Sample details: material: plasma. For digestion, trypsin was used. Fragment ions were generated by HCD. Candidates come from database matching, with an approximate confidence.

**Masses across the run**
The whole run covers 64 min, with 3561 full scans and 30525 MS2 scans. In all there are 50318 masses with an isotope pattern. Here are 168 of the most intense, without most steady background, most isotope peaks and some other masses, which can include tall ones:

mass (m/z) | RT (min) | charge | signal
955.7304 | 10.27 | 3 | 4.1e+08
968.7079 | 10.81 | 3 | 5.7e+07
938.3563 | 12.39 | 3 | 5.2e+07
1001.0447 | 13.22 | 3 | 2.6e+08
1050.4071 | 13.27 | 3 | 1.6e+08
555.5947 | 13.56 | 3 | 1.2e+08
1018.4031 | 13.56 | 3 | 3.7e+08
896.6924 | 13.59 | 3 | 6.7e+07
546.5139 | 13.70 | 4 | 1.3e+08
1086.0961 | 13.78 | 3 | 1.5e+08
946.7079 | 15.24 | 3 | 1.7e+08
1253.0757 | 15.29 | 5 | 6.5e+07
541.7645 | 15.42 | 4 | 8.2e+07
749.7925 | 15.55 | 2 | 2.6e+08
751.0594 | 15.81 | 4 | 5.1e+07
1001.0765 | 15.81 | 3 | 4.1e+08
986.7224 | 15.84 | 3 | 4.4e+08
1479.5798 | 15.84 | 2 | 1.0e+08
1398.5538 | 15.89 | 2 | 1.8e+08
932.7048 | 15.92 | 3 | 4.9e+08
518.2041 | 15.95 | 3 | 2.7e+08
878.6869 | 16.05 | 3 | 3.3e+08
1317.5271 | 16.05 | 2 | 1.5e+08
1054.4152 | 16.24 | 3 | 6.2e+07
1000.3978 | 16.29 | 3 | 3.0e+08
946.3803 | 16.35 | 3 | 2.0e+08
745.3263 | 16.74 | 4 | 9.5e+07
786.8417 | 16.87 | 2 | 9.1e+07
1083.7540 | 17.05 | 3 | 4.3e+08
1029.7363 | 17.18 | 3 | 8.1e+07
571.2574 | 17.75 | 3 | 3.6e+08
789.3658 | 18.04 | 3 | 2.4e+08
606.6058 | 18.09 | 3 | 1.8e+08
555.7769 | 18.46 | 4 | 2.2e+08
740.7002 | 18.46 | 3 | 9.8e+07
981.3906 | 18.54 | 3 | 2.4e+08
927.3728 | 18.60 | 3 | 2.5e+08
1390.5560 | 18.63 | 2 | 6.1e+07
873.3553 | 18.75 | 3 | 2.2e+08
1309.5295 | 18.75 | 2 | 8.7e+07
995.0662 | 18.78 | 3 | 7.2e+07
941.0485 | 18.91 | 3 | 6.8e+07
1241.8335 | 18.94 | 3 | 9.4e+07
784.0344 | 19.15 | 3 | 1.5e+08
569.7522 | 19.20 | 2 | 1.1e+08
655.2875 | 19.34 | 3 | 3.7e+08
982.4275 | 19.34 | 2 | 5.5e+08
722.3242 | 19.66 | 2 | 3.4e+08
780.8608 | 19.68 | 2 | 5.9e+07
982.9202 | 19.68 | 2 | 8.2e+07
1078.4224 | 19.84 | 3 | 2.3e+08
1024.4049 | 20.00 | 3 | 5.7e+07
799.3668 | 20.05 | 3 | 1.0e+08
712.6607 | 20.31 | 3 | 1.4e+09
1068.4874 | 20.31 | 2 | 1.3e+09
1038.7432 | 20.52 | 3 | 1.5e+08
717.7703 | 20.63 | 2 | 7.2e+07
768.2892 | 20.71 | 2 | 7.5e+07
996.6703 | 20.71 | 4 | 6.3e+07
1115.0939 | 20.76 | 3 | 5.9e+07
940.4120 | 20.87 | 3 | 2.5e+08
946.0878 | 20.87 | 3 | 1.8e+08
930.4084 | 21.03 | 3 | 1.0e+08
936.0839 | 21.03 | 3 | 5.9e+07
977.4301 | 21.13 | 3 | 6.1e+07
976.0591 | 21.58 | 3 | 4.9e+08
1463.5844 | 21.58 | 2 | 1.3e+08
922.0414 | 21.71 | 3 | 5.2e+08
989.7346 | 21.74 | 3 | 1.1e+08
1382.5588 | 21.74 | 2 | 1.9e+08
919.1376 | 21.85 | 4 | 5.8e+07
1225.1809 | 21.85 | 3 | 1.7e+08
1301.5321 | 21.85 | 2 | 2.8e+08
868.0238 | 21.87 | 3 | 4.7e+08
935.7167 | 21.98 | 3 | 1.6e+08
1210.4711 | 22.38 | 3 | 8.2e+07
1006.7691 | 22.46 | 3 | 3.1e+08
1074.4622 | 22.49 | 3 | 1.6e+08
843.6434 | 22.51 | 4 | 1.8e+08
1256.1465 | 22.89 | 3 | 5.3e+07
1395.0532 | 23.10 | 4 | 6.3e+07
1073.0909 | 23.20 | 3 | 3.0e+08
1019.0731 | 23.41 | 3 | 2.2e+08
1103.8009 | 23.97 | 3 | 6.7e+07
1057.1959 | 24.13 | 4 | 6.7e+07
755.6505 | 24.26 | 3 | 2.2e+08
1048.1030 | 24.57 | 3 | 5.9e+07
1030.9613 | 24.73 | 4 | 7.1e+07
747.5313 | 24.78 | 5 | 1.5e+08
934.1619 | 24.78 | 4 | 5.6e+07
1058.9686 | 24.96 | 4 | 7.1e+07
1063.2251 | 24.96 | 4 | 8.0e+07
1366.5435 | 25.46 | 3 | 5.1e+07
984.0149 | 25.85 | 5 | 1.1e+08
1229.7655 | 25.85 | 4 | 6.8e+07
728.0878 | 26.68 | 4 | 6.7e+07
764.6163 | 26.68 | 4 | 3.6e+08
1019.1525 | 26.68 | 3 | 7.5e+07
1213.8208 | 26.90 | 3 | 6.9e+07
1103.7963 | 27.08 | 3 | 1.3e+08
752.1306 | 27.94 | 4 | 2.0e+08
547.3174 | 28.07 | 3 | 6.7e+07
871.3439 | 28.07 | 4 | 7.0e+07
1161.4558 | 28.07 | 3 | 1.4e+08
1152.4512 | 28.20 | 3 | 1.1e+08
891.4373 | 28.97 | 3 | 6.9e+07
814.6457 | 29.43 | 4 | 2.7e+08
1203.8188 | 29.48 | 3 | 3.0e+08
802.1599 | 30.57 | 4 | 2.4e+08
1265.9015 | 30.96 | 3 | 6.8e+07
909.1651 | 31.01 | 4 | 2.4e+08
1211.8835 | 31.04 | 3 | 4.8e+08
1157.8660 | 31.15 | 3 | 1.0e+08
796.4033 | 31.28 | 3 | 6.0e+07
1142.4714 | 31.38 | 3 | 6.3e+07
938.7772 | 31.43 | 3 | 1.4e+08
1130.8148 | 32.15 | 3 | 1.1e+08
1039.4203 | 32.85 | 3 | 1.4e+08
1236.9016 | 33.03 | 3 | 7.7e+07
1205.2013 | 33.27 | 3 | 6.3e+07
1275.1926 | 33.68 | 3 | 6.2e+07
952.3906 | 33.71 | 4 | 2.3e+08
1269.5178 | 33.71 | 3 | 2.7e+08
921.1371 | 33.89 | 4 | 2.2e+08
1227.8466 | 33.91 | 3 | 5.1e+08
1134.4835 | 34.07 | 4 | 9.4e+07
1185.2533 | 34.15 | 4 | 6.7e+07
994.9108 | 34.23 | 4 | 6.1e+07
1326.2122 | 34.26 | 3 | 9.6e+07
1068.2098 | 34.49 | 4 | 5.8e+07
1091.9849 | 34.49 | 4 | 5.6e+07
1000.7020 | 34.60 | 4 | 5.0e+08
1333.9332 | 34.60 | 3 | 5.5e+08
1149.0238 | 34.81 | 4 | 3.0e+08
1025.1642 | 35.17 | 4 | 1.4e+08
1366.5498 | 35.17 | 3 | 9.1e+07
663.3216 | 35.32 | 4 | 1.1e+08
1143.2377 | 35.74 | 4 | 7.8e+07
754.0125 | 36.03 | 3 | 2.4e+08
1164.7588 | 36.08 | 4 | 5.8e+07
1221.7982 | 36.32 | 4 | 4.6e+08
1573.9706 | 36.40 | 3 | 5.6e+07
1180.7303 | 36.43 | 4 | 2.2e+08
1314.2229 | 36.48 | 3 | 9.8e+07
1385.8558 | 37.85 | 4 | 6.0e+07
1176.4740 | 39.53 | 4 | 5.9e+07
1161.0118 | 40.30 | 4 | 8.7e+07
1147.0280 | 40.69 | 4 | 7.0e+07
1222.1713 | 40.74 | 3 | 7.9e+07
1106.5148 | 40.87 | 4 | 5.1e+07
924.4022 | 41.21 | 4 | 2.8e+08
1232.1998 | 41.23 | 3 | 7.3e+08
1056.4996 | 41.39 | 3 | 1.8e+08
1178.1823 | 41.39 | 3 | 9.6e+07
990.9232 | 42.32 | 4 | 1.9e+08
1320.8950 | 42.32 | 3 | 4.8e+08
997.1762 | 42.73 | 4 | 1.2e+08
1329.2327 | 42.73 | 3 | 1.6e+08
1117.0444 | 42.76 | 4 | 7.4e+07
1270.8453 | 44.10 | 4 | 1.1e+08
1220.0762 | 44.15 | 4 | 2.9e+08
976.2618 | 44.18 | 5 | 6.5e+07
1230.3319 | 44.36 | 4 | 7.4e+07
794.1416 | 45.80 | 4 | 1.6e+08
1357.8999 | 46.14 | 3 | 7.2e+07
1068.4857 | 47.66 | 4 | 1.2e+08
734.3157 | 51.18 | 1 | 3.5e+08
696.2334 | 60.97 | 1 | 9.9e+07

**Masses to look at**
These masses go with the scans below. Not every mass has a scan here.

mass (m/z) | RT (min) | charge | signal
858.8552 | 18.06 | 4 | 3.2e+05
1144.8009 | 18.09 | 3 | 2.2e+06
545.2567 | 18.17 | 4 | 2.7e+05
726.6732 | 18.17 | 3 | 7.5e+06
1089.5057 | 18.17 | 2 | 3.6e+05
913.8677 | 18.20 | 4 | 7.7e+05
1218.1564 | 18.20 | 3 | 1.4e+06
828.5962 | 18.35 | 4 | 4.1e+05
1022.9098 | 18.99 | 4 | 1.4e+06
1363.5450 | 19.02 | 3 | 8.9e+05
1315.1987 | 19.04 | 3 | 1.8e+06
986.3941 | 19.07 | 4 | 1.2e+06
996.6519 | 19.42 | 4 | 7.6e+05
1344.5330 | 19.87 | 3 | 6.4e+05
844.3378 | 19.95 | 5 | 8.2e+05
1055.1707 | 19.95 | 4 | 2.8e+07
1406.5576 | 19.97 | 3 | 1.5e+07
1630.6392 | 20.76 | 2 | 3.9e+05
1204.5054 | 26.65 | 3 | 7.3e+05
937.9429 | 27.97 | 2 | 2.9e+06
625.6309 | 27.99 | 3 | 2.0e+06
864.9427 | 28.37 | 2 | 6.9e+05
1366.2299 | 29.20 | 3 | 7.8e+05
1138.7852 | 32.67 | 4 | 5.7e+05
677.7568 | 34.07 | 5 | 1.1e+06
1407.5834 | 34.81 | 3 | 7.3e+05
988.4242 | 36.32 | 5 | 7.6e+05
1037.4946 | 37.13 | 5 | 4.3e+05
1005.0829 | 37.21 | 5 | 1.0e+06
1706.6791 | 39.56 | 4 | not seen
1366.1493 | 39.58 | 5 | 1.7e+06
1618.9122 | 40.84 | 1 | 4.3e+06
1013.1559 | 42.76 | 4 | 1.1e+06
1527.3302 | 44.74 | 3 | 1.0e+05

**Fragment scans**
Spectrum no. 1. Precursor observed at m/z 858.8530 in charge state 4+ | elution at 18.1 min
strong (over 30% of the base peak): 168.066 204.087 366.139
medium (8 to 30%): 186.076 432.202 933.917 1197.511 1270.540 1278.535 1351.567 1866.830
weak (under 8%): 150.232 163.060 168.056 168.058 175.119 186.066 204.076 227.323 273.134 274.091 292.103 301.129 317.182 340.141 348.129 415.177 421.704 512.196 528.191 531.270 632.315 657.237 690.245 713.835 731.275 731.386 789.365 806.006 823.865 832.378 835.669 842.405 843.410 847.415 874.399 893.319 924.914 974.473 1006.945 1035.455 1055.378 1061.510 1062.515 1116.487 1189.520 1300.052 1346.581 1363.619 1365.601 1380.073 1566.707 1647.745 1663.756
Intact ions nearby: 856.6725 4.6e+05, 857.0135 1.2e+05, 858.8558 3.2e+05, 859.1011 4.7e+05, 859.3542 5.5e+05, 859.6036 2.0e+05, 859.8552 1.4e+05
Interpreted peaks:
175.119 → y1
432.202 → y3
531.270 → y4
632.315 → y5
731.386 → y6
974.473 → y8
1061.510 → y9
1363.619 → y12
301.129 → b2
415.177 → y3-NH3
1346.581 → y12-NH3
273.134 → a2
168.066 → HexNAc-2H2O
186.076 → HexNAc-H2O
204.087 → HexNAc
366.139 → HexHexNAc
512.196 → HexHexNAcFuc
528.191 → Hex2HexNAc
832.378 → Y0++
933.917 → Y1++
1006.945 → Y1+Fuc++
1035.455 → Y2++
1116.487 → Y3++
1197.511 → Y4++
1278.535 → Y5++
1663.756 → Y0
1866.830 → Y1
1062.515 → y9 isotope
Peptide call: HYTNSSQDVTVPC(cam)R with an N-glycan of about 1769 Da, composition not settled (90%)

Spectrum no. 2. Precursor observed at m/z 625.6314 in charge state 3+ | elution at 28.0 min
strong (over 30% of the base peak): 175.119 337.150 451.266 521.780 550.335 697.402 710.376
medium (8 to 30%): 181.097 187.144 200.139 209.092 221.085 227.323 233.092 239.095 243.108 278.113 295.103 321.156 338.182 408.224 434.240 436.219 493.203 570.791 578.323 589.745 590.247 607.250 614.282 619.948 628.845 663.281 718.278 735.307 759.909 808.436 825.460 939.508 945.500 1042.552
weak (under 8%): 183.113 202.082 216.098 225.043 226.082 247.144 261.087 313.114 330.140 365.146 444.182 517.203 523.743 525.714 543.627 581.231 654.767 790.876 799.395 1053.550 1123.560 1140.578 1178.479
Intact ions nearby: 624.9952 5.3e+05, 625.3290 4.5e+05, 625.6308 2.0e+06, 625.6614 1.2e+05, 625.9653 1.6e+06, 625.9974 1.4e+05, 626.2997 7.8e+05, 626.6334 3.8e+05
Interpreted peaks:
175.119 → y1
338.182 → y2
451.266 → y3
550.335 → y4
697.402 → y5
825.460 → y6
939.508 → y7
1053.550 → y8
1140.578 → y9
570.791 → y9++
799.395 → y13++
278.113 → b2
365.146 → b3
493.203 → b4
607.250 → b5
735.307 → b6
1178.479 → b10
321.156 → y2-NH3
434.240 → y3-NH3
808.436 → y6-NH3
1123.560 → y9-NH3
790.876 → y13-NH3++
261.087 → b2-NH3
718.278 → b6-NH3
337.150 → a3
619.948 → prec-NH3+++
202.082 → internal NS
216.098 → internal SQ
243.108 → internal QN
247.144 → internal FV
330.140 → internal NSQ
444.182 → internal NSQN
Peptide call: YNSQNQSNNQFVLYR (99%)

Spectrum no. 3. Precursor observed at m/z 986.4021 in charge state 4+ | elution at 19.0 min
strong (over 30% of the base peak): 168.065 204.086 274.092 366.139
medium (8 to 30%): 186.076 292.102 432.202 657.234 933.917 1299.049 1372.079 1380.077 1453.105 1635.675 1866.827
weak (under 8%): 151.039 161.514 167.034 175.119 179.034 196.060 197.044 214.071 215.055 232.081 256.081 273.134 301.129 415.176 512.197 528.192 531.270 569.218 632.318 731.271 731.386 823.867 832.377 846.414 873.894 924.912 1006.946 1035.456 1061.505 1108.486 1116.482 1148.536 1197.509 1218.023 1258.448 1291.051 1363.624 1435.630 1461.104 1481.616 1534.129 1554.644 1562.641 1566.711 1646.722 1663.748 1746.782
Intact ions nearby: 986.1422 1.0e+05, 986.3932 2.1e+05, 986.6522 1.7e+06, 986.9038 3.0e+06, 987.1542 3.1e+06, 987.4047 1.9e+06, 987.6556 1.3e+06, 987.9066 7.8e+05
Interpreted peaks:
175.119 → y1
432.202 → y3
531.270 → y4
632.318 → y5
731.386 → y6
846.414 → y7
1061.505 → y9
1148.536 → y10
1363.624 → y12
301.129 → b2
415.176 → y3-NH3
273.134 → a2
168.065 → HexNAc-2H2O
186.076 → HexNAc-H2O
204.086 → HexNAc
274.092 → NeuAc-H2O
292.102 → NeuAc
366.139 → HexHexNAc
528.192 → Hex2HexNAc
657.234 → HexHexNAcNeuAc
832.377 → Y0++
933.917 → Y1++
1035.456 → Y2++
1116.482 → Y3++
1197.509 → Y4++
1663.748 → Y0
1866.827 → Y1
Peptide call: HYTNSSQDVTVPC(cam)R, glycosylated (about 2279 Da of glycan, composition uncertain) (90%)

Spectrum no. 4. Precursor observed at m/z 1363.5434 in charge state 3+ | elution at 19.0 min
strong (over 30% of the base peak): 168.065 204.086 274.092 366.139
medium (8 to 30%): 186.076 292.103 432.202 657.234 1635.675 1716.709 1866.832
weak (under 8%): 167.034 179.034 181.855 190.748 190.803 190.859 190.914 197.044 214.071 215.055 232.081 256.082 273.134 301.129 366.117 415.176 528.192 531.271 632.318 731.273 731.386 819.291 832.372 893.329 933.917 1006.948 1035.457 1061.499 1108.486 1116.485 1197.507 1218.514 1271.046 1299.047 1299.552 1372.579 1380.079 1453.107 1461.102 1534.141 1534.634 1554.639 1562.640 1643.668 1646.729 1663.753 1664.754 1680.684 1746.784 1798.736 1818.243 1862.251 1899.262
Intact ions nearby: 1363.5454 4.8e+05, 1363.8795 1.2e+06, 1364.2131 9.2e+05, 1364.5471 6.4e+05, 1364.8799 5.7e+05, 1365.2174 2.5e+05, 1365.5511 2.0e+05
Interpreted peaks:
432.202 → y3
531.271 → y4
632.318 → y5
731.386 → y6
1061.499 → y9
301.129 → b2
415.176 → y3-NH3
273.134 → a2
168.065 → HexNAc-2H2O
186.076 → HexNAc-H2O
204.086 → HexNAc
274.092 → NeuAc-H2O
292.103 → NeuAc
366.139 → HexHexNAc
528.192 → Hex2HexNAc
657.234 → HexHexNAcNeuAc
832.372 → Y0++
933.917 → Y1++
1006.948 → Y1+Fuc++
1035.457 → Y2++
1108.486 → Y2+Fuc++
1116.485 → Y3++
1197.507 → Y4++
1663.753 → Y0
1866.832 → Y1
1664.754 → Y0 isotope
Peptide call: HYTN(HexNAc5Hex6Fuc1NeuAc1)SSQDVTVPC(cam)R (90%)

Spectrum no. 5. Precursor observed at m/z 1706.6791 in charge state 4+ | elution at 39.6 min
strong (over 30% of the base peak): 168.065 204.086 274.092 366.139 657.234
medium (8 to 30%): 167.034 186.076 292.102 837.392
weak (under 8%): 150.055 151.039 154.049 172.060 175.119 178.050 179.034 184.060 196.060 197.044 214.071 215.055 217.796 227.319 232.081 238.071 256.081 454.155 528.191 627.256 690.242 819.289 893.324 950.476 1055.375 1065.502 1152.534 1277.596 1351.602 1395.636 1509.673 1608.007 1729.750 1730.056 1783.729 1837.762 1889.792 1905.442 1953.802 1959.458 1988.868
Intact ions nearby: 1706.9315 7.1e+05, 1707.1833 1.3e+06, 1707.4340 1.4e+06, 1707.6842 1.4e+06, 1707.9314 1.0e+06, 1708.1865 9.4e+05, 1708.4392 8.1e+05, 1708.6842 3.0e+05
Interpreted peaks:
175.119 → y1
627.256 → y4
837.392 → y6
950.476 → y7
1065.502 → y8
1152.534 → y9
1395.636 → y11
1509.673 → y12
1729.750 → y14
1889.792 → y15
1988.868 → y16
168.065 → HexNAc-2H2O
186.076 → HexNAc-H2O
204.086 → HexNAc
274.092 → NeuAc-H2O
292.102 → NeuAc
366.139 → HexHexNAc
528.191 → Hex2HexNAc
657.234 → HexHexNAcNeuAc
1608.007 → Y1+++
1783.729 → Y4+++
1837.762 → Y5+++
Peptide call: LN(HexNAc4Hex5NeuAc2)DTLDYEC(cam)HDGYESNTGSTTGSIVC(cam)GYNGWSDLPIC(cam)YER (90%)

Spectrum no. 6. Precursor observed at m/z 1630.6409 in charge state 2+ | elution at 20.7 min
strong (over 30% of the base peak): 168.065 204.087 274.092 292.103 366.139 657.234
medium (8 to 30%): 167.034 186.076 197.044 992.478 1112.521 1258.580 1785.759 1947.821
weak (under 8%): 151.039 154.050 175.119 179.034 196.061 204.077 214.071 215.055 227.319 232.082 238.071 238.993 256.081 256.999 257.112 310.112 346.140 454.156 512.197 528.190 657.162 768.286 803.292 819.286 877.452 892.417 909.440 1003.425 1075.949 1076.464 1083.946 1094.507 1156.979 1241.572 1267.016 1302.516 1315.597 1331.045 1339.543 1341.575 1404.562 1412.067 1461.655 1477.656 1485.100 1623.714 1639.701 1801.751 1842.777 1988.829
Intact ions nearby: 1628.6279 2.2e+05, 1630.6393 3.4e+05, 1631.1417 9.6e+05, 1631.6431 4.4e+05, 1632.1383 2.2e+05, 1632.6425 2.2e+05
Interpreted peaks: -
Peptide call: no confident match

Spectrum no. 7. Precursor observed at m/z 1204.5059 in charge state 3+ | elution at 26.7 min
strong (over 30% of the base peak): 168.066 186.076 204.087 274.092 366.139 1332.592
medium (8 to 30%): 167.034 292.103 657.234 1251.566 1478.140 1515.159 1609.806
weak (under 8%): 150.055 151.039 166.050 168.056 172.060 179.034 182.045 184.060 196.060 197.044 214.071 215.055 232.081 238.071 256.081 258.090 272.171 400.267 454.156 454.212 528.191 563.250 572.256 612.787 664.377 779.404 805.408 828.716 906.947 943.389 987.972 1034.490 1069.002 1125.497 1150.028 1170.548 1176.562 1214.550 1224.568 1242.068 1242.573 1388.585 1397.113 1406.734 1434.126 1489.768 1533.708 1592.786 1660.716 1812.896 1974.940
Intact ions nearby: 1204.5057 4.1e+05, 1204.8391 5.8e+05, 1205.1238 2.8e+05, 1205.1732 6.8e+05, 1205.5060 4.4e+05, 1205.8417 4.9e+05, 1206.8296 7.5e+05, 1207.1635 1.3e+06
Interpreted peaks:
272.171 → y2
400.267 → y3
664.377 → y5
779.404 → y6
168.066 → HexNAc-2H2O
186.076 → HexNAc-H2O
204.087 → HexNAc
274.092 → NeuAc-H2O
292.103 → NeuAc
366.139 → HexHexNAc
528.191 → Hex2HexNAc
657.234 → HexHexNAcNeuAc
805.408 → Y1++
906.947 → Y2++
987.972 → Y3++
1069.002 → Y4++
1150.028 → Y5++
1406.734 → Y0
1609.806 → Y1
1812.896 → Y2
1974.940 → Y3
Peptide call: GLN(HexNAc4Hex5NeuAc2)LTEDTYKPR (90%)

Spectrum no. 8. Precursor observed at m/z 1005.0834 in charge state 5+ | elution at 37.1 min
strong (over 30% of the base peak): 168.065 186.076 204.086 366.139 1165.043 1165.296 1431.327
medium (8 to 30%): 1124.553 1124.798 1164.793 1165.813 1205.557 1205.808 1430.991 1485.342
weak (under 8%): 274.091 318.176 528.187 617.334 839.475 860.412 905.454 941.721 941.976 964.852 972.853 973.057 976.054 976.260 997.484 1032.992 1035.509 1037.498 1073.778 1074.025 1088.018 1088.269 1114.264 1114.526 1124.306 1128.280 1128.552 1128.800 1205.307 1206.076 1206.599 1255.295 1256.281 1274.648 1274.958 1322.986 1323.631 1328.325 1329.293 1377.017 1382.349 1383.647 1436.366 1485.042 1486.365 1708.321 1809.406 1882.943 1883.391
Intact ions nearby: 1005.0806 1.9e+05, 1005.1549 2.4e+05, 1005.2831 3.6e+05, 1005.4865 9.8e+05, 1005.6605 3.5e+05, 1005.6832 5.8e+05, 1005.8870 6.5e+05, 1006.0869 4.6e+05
Interpreted peaks: -
Peptide call: no reliable match

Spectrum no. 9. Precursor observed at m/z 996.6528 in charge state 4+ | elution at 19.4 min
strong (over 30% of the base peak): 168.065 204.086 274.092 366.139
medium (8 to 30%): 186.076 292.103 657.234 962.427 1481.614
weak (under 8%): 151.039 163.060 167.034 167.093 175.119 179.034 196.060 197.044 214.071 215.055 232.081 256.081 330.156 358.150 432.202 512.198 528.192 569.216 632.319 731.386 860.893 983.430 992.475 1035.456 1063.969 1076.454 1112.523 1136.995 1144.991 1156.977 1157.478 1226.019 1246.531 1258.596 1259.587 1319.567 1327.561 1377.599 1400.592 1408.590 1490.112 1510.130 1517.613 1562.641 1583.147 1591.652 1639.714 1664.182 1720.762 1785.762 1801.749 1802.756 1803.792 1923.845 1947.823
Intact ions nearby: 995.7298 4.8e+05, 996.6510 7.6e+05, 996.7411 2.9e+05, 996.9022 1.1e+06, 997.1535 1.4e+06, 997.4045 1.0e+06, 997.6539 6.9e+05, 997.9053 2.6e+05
Interpreted peaks: -
Peptide call: not identified

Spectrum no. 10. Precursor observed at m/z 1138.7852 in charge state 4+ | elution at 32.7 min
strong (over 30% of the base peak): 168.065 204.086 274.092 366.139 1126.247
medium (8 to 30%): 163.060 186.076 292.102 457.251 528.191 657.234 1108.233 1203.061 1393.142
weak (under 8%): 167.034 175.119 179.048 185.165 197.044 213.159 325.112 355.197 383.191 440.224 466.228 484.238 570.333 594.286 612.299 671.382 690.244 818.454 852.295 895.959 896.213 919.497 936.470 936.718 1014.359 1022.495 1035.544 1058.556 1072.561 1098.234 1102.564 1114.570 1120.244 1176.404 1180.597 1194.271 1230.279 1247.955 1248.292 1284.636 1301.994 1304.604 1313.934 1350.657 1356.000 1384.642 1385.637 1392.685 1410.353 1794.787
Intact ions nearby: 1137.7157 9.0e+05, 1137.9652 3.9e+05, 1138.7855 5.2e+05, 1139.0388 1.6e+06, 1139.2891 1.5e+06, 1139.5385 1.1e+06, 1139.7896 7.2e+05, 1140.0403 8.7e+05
Interpreted peaks: -
Peptide call: no peptide assigned

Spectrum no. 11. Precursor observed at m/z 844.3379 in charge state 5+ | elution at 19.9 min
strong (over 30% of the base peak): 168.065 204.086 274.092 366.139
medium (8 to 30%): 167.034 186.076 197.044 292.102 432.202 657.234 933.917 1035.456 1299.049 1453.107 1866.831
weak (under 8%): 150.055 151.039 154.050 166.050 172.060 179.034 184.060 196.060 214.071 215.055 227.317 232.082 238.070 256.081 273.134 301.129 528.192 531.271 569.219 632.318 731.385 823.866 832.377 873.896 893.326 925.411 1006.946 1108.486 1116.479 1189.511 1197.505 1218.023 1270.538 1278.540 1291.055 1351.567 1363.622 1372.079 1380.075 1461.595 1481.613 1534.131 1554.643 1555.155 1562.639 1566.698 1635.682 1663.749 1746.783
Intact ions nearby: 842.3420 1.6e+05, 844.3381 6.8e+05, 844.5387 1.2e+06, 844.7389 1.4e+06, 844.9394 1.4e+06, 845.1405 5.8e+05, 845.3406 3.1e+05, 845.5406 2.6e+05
Interpreted peaks:
432.202 → y3
531.271 → y4
632.318 → y5
731.385 → y6
1363.622 → y12
301.129 → b2
273.134 → a2
168.065 → HexNAc-2H2O
186.076 → HexNAc-H2O
204.086 → HexNAc
274.092 → NeuAc-H2O
292.102 → NeuAc
366.139 → HexHexNAc
528.192 → Hex2HexNAc
657.234 → HexHexNAcNeuAc
832.377 → Y0++
933.917 → Y1++
1006.946 → Y1+Fuc++
1035.456 → Y2++
1108.486 → Y2+Fuc++
1197.505 → Y4++
1278.540 → Y5++
1663.749 → Y0
1866.831 → Y1
Peptide call: HYTN(HexNAc5Hex5Fuc1NeuAc2)SSQDVTVPC(cam)R (90%)

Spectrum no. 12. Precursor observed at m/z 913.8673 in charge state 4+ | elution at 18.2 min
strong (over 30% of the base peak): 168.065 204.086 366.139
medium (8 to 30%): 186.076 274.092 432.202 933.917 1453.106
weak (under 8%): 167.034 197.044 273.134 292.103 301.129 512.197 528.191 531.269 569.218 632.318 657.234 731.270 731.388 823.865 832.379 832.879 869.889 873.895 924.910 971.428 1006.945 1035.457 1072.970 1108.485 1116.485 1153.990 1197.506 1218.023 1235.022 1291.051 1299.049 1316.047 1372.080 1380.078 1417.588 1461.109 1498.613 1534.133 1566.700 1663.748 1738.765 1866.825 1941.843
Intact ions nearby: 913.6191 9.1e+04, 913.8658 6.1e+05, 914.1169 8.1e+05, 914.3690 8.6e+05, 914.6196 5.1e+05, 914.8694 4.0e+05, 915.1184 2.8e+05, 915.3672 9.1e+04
Interpreted peaks:
432.202 → y3
531.269 → y4
632.318 → y5
731.388 → y6
301.129 → b2
273.134 → a2
168.065 → HexNAc-2H2O
186.076 → HexNAc-H2O
204.086 → HexNAc
366.139 → HexHexNAc
528.191 → Hex2HexNAc
832.379 → Y0++
933.917 → Y1++
1035.457 → Y2++
1116.485 → Y3++
1197.506 → Y4++
1663.748 → Y0
1866.825 → Y1
832.879 → Y0++ isotope
Peptide call: HYTNSSQDVTVPC(cam)R, glycosylated (about 1988 Da of glycan, composition uncertain), taking the precursor as the M+1 isotope peak (90%)

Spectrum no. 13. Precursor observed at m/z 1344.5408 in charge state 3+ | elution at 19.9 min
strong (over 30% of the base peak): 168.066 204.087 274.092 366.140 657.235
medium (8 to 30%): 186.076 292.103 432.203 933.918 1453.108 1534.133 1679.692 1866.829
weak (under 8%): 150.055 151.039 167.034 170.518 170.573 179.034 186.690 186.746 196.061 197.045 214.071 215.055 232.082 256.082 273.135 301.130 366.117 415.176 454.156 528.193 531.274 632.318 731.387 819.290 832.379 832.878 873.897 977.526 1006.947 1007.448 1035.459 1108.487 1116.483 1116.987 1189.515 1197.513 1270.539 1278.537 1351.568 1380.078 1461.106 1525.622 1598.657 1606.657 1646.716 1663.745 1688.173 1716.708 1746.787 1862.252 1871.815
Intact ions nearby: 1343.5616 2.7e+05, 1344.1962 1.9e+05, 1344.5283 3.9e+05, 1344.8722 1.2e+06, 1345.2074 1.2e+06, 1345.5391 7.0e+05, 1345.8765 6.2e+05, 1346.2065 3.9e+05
Interpreted peaks:
432.203 → y3
531.274 → y4
632.318 → y5
731.387 → y6
301.130 → b2
415.176 → y3-NH3
273.135 → a2
168.066 → HexNAc-2H2O
186.076 → HexNAc-H2O
204.087 → HexNAc
274.092 → NeuAc-H2O
292.103 → NeuAc
366.140 → HexHexNAc
528.193 → Hex2HexNAc
657.235 → HexHexNAcNeuAc
832.379 → Y0++
933.918 → Y1++
1006.947 → Y1+Fuc++
1035.459 → Y2++
1108.487 → Y2+Fuc++
1116.483 → Y3++
1197.513 → Y4++
1278.537 → Y5++
1663.745 → Y0
1866.829 → Y1
832.878 → Y0++ isotope
1007.448 → Y1+Fuc++ isotope
1116.987 → Y3++ isotope
Peptide call: HYTNSSQDVTVPC(cam)R carrying about 2368 Da of N-glycan of unsettled composition (90%)

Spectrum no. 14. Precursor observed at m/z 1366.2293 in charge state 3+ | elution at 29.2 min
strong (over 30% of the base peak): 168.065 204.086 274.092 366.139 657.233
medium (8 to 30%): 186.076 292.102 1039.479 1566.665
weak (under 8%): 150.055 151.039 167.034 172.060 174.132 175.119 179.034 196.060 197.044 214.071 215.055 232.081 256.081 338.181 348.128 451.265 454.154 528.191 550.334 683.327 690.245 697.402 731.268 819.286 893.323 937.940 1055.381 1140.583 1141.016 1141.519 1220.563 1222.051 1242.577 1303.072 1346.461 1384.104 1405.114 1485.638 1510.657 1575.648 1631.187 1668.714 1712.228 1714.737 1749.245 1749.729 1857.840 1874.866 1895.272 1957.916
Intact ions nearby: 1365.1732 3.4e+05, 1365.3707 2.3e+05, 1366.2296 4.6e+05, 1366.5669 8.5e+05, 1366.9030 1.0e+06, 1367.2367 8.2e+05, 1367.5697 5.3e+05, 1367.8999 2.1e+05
Interpreted peaks:
175.119 → y1
338.181 → y2
451.265 → y3
550.334 → y4
697.402 → y5
1140.583 → y9
683.327 → y11-NH3++
168.065 → HexNAc-2H2O
186.076 → HexNAc-H2O
204.086 → HexNAc
274.092 → NeuAc-H2O
292.102 → NeuAc
366.139 → HexHexNAc
528.191 → Hex2HexNAc
657.233 → HexHexNAcNeuAc
937.940 → Y0++
1039.479 → Y1++
1141.016 → Y2++
1222.051 → Y3++
1303.072 → Y4++
1384.104 → Y5++
1874.866 → Y0
1141.519 → Y2++ isotope
Peptide call: YNSQNQSNNQFVLYR carrying about 2222 Da of N-glycan of unsettled composition (90%)

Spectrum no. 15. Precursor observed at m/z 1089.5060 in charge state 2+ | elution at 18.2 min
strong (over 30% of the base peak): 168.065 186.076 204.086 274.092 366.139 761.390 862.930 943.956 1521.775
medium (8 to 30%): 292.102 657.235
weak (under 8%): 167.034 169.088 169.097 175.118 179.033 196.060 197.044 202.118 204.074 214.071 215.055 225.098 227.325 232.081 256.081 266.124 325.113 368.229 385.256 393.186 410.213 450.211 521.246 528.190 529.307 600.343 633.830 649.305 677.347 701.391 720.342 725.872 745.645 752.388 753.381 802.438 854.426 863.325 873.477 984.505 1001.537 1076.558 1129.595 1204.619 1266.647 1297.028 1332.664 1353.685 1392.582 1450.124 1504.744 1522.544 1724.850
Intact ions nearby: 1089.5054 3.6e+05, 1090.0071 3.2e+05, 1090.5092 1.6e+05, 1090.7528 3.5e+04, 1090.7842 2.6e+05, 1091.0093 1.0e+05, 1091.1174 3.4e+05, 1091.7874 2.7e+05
Interpreted peaks:
175.118 → y1
385.256 → y3
529.307 → y5
600.343 → y6
701.391 → y7
802.438 → y8
873.477 → y9
1001.537 → y10
1129.595 → y11
1266.647 → y12
633.830 → y12++
1353.685 → y13
677.347 → y13++
725.872 → y14++
169.097 → b2
393.186 → b4
521.246 → b5
649.305 → b6
720.342 → b7
368.229 → y3-NH3
984.505 → y10-NH3
168.065 → HexNAc-2H2O
186.076 → HexNAc-H2O
204.086 → HexNAc
274.092 → NeuAc-H2O
292.102 → NeuAc
366.139 → HexHexNAc
657.235 → HexHexNAcNeuAc
761.390 → Y0++
862.930 → Y1++
1521.775 → Y0
1724.850 → Y1
225.098 → internal SH
266.124 → internal HQ
450.211 → internal PSHQ
Peptide call: APSHQQATTAGSPLR plus O-linked sugar of composition HexNAc1Hex1NeuAc1 (+656.228 Da), site not determined (90%)

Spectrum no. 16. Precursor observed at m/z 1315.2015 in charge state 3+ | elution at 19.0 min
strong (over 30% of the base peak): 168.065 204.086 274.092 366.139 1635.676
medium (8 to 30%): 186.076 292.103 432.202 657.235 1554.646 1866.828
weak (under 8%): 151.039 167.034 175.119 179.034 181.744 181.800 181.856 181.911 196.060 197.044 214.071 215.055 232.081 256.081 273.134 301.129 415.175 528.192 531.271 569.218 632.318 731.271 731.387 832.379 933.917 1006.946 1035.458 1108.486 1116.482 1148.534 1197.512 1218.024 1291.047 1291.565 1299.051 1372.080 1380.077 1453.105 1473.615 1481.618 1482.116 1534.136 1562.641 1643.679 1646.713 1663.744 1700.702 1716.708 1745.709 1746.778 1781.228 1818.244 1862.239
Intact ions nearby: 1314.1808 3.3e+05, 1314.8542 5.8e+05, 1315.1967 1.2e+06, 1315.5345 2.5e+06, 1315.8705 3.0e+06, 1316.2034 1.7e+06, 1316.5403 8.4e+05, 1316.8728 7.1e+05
Interpreted peaks:
175.119 → y1
432.202 → y3
531.271 → y4
632.318 → y5
731.387 → y6
1148.534 → y10
301.129 → b2
415.175 → y3-NH3
273.134 → a2
168.065 → HexNAc-2H2O
186.076 → HexNAc-H2O
204.086 → HexNAc
366.139 → HexHexNAc
528.192 → Hex2HexNAc
832.379 → Y0++
933.917 → Y1++
1006.946 → Y1+Fuc++
1035.458 → Y2++
1108.486 → Y2+Fuc++
1116.482 → Y3++
1197.512 → Y4++
1663.744 → Y0
1866.828 → Y1
Peptide call: HYTNSSQDVTVPC(cam)R carrying about 2280 Da of N-glycan of unsettled composition (90%)

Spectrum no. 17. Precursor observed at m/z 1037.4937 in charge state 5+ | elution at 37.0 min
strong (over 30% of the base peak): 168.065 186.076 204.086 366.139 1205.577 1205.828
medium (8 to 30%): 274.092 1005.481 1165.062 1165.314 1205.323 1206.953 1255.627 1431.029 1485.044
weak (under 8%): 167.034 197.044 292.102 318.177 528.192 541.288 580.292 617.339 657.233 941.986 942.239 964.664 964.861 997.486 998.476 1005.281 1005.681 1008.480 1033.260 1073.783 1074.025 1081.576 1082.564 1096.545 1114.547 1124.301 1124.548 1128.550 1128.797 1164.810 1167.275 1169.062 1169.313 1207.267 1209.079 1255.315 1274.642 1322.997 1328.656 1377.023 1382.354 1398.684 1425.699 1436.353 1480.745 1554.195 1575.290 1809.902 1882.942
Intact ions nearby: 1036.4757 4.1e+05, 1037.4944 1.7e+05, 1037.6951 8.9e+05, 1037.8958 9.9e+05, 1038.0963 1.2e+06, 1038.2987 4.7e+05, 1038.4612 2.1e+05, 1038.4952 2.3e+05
Interpreted peaks: -
Peptide call: no confident match

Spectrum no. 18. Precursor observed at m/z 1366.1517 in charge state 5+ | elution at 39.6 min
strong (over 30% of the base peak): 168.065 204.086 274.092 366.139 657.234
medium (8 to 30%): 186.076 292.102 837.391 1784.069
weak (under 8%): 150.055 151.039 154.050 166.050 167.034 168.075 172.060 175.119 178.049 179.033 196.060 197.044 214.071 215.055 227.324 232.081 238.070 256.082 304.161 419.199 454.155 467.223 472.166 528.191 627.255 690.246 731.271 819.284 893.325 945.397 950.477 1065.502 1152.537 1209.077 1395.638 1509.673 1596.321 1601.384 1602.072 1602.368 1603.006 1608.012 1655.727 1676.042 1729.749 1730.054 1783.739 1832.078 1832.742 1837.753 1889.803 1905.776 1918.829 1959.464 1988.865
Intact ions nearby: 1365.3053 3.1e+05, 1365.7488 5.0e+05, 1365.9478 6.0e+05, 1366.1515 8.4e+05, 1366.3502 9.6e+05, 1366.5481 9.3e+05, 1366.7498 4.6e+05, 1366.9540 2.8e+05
Interpreted peaks:
175.119 → y1
304.161 → y2
467.223 → y3
627.255 → y4
837.391 → y6
419.199 → y6++
950.477 → y7
1065.502 → y8
1152.537 → y9
1395.638 → y11
1509.673 → y12
1729.749 → y14
1889.803 → y15
945.397 → y15++
1988.865 → y16
1655.727 → y13-NH3
168.065 → HexNAc-2H2O
186.076 → HexNAc-H2O
204.086 → HexNAc
274.092 → NeuAc-H2O
292.102 → NeuAc
366.139 → HexHexNAc
528.191 → Hex2HexNAc
657.234 → HexHexNAcNeuAc
1608.012 → Y1+++
1783.739 → Y4+++
1837.753 → Y5+++
1784.069 → Y4+++ isotope
Peptide call: LNDTLDYEC(cam)HDGYESNTGSTTGSIVC(cam)GYNGWSDLPIC(cam)YER, glycosylated (about 2206 Da of glycan, composition uncertain), taking the precursor as the M+2 isotope peak (90%)

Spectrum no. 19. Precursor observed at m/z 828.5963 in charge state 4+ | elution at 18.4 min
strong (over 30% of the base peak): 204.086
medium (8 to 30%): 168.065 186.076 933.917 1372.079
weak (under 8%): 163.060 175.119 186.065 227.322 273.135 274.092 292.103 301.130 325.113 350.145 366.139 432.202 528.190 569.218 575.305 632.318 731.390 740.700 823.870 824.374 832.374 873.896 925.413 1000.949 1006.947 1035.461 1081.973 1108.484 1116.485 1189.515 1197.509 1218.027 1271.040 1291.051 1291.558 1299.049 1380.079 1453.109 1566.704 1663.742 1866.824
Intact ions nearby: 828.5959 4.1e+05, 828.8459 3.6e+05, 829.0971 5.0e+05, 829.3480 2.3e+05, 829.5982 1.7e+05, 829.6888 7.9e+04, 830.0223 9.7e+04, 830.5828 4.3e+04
Interpreted peaks:
175.119 → y1
432.202 → y3
632.318 → y5
731.390 → y6
301.130 → b2
273.135 → a2
168.065 → HexNAc-2H2O
186.076 → HexNAc-H2O
204.086 → HexNAc
366.139 → HexHexNAc
528.190 → Hex2HexNAc
832.374 → Y0++
933.917 → Y1++
1006.947 → Y1+Fuc++
1035.461 → Y2++
1108.484 → Y2+Fuc++
1116.485 → Y3++
1197.509 → Y4++
1663.742 → Y0
1866.824 → Y1
Peptide call: HYTNSSQDVTVPC(cam)R, glycosylated (about 1648 Da of glycan, composition uncertain) (90%)

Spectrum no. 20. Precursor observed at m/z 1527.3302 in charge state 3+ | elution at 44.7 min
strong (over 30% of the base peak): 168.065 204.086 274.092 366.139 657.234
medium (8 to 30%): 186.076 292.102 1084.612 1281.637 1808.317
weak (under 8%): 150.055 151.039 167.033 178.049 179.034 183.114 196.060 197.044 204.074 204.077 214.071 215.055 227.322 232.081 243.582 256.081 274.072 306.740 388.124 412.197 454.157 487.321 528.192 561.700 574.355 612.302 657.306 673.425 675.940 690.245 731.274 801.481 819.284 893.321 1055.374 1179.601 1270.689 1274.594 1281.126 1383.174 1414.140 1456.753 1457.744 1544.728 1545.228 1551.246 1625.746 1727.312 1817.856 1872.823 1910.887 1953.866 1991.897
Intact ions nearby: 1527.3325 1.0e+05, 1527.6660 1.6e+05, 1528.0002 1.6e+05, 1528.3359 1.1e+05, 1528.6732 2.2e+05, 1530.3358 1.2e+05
Interpreted peaks:
487.321 → y4
574.355 → y5
673.425 → y6
801.481 → y7
1084.612 → y9
1270.689 → y10
1456.753 → y12
612.302 → b7-NH3
168.065 → HexNAc-2H2O
186.076 → HexNAc-H2O
204.086 → HexNAc
274.092 → NeuAc-H2O
292.102 → NeuAc
366.139 → HexHexNAc
528.192 → Hex2HexNAc
657.234 → HexHexNAcNeuAc
1179.601 → Y0++
1281.126 → Y1++
1544.728 → Y4++
1625.746 → Y5++
412.197 → internal PWQ
1281.637 → Y1++ isotope
1457.744 → y12 isotope
1545.228 → Y4++ isotope
Peptide call: IVGGTNSSWGEWPWQVSLQVK with an N-glycan of about 2222 Da, composition not settled (90%)

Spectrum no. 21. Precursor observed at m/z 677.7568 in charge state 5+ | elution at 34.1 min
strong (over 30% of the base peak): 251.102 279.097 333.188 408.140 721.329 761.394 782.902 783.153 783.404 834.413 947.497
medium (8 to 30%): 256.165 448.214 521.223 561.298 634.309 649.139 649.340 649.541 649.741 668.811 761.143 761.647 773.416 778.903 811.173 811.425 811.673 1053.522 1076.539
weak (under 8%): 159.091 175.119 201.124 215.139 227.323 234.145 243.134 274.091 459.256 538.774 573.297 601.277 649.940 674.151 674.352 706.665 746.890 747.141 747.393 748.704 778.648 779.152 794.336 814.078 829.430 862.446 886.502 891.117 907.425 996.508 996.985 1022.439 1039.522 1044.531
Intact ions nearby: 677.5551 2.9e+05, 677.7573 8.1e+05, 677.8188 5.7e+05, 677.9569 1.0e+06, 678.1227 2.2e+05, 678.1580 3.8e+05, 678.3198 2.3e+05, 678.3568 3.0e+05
Interpreted peaks:
234.145 → y2
459.256 → y4
573.297 → y5
773.416 → y7
886.502 → y8
649.139 → y30^5
256.165 → b3
649.340 → b14++
747.393 → b16-NH3++
674.151 → prec-NH3^5
674.352 → prec-NH3^5 isotope
Peptide call: AAISGENAGLVRASGRTMEQFTIHLTVNPQSK at M+1 (60%)

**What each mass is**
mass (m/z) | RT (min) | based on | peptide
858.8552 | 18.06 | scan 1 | HYTNSSQDVTVPC(cam)R carrying about 1769 Da of N-glycan of unsettled composition
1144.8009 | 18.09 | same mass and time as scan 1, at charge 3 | HYTNSSQDVTVPC(cam)R with an N-glycan of about 1769 Da, composition not settled
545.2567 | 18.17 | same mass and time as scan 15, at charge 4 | APSHQQATTAGSPLR and O-linked sugar of composition HexNAc1Hex1NeuAc1 (+656.228 Da), position not fixed by the fragments
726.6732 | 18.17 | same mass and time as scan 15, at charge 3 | APSHQQATTAGSPLR and O-linked sugar of composition HexNAc1Hex1NeuAc1 (+656.228 Da), position not fixed by the fragments
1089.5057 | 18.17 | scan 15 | APSHQQATTAGSPLR, carrying O-linked sugar of composition HexNAc1Hex1NeuAc1 (+656.228 Da) at an undetermined site
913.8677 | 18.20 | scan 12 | HYTNSSQDVTVPC(cam)R with an N-glycan of about 1988 Da, composition not settled, taking the precursor as the M+1 isotope peak
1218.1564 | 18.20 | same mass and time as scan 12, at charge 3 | HYTNSSQDVTVPC(cam)R plus an N-glycan near 1988 Da; its composition is open, taking the precursor as the M+1 isotope peak
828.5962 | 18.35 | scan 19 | HYTNSSQDVTVPC(cam)R with an N-glycan of about 1648 Da, composition not settled
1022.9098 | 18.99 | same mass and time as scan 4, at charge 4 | HYTN(HexNAc5Hex6Fuc1NeuAc1)SSQDVTVPC(cam)R
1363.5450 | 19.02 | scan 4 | HYTN(HexNAc5Hex6Fuc1NeuAc1)SSQDVTVPC(cam)R
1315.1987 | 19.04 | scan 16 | HYTNSSQDVTVPC(cam)R carrying about 2280 Da of N-glycan of unsettled composition
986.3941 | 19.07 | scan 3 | HYTNSSQDVTVPC(cam)R with an N-glycan of about 2279 Da, composition not settled
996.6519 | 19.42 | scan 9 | unlabelled
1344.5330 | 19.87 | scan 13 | HYTNSSQDVTVPC(cam)R plus an N-glycan near 2368 Da; its composition is open
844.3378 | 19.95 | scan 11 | HYTN(HexNAc5Hex5Fuc1NeuAc2)SSQDVTVPC(cam)R
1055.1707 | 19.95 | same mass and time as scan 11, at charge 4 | HYTN(HexNAc5Hex5Fuc1NeuAc2)SSQDVTVPC(cam)R
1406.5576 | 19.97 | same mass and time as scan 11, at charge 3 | HYTN(HexNAc5Hex5Fuc1NeuAc2)SSQDVTVPC(cam)R
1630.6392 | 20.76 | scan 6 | unlabelled
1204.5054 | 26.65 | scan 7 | GLN(HexNAc4Hex5NeuAc2)LTEDTYKPR
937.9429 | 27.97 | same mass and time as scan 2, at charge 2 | YNSQNQSNNQFVLYR
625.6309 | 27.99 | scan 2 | YNSQNQSNNQFVLYR
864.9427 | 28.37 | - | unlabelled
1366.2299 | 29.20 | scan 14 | YNSQNQSNNQFVLYR plus an N-glycan near 2222 Da; its composition is open
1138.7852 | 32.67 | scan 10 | unlabelled
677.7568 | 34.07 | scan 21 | AAISGENAGLVRASGRTMEQFTIHLTVNPQSK at M+1 (uncertain)
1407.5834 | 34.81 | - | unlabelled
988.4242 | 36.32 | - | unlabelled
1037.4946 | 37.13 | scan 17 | unlabelled
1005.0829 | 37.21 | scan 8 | unlabelled
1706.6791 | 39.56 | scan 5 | LN(HexNAc4Hex5NeuAc2)DTLDYEC(cam)HDGYESNTGSTTGSIVC(cam)GYNGWSDLPIC(cam)YER
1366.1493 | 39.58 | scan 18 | LNDTLDYEC(cam)HDGYESNTGSTTGSIVC(cam)GYNGWSDLPIC(cam)YER carrying about 2206 Da of N-glycan of unsettled composition, taking the precursor as the M+2 isotope peak
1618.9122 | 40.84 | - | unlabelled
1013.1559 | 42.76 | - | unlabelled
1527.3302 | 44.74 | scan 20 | IVGGTNSSWGEWPWQVSLQVK with an N-glycan of about 2222 Da, composition not settled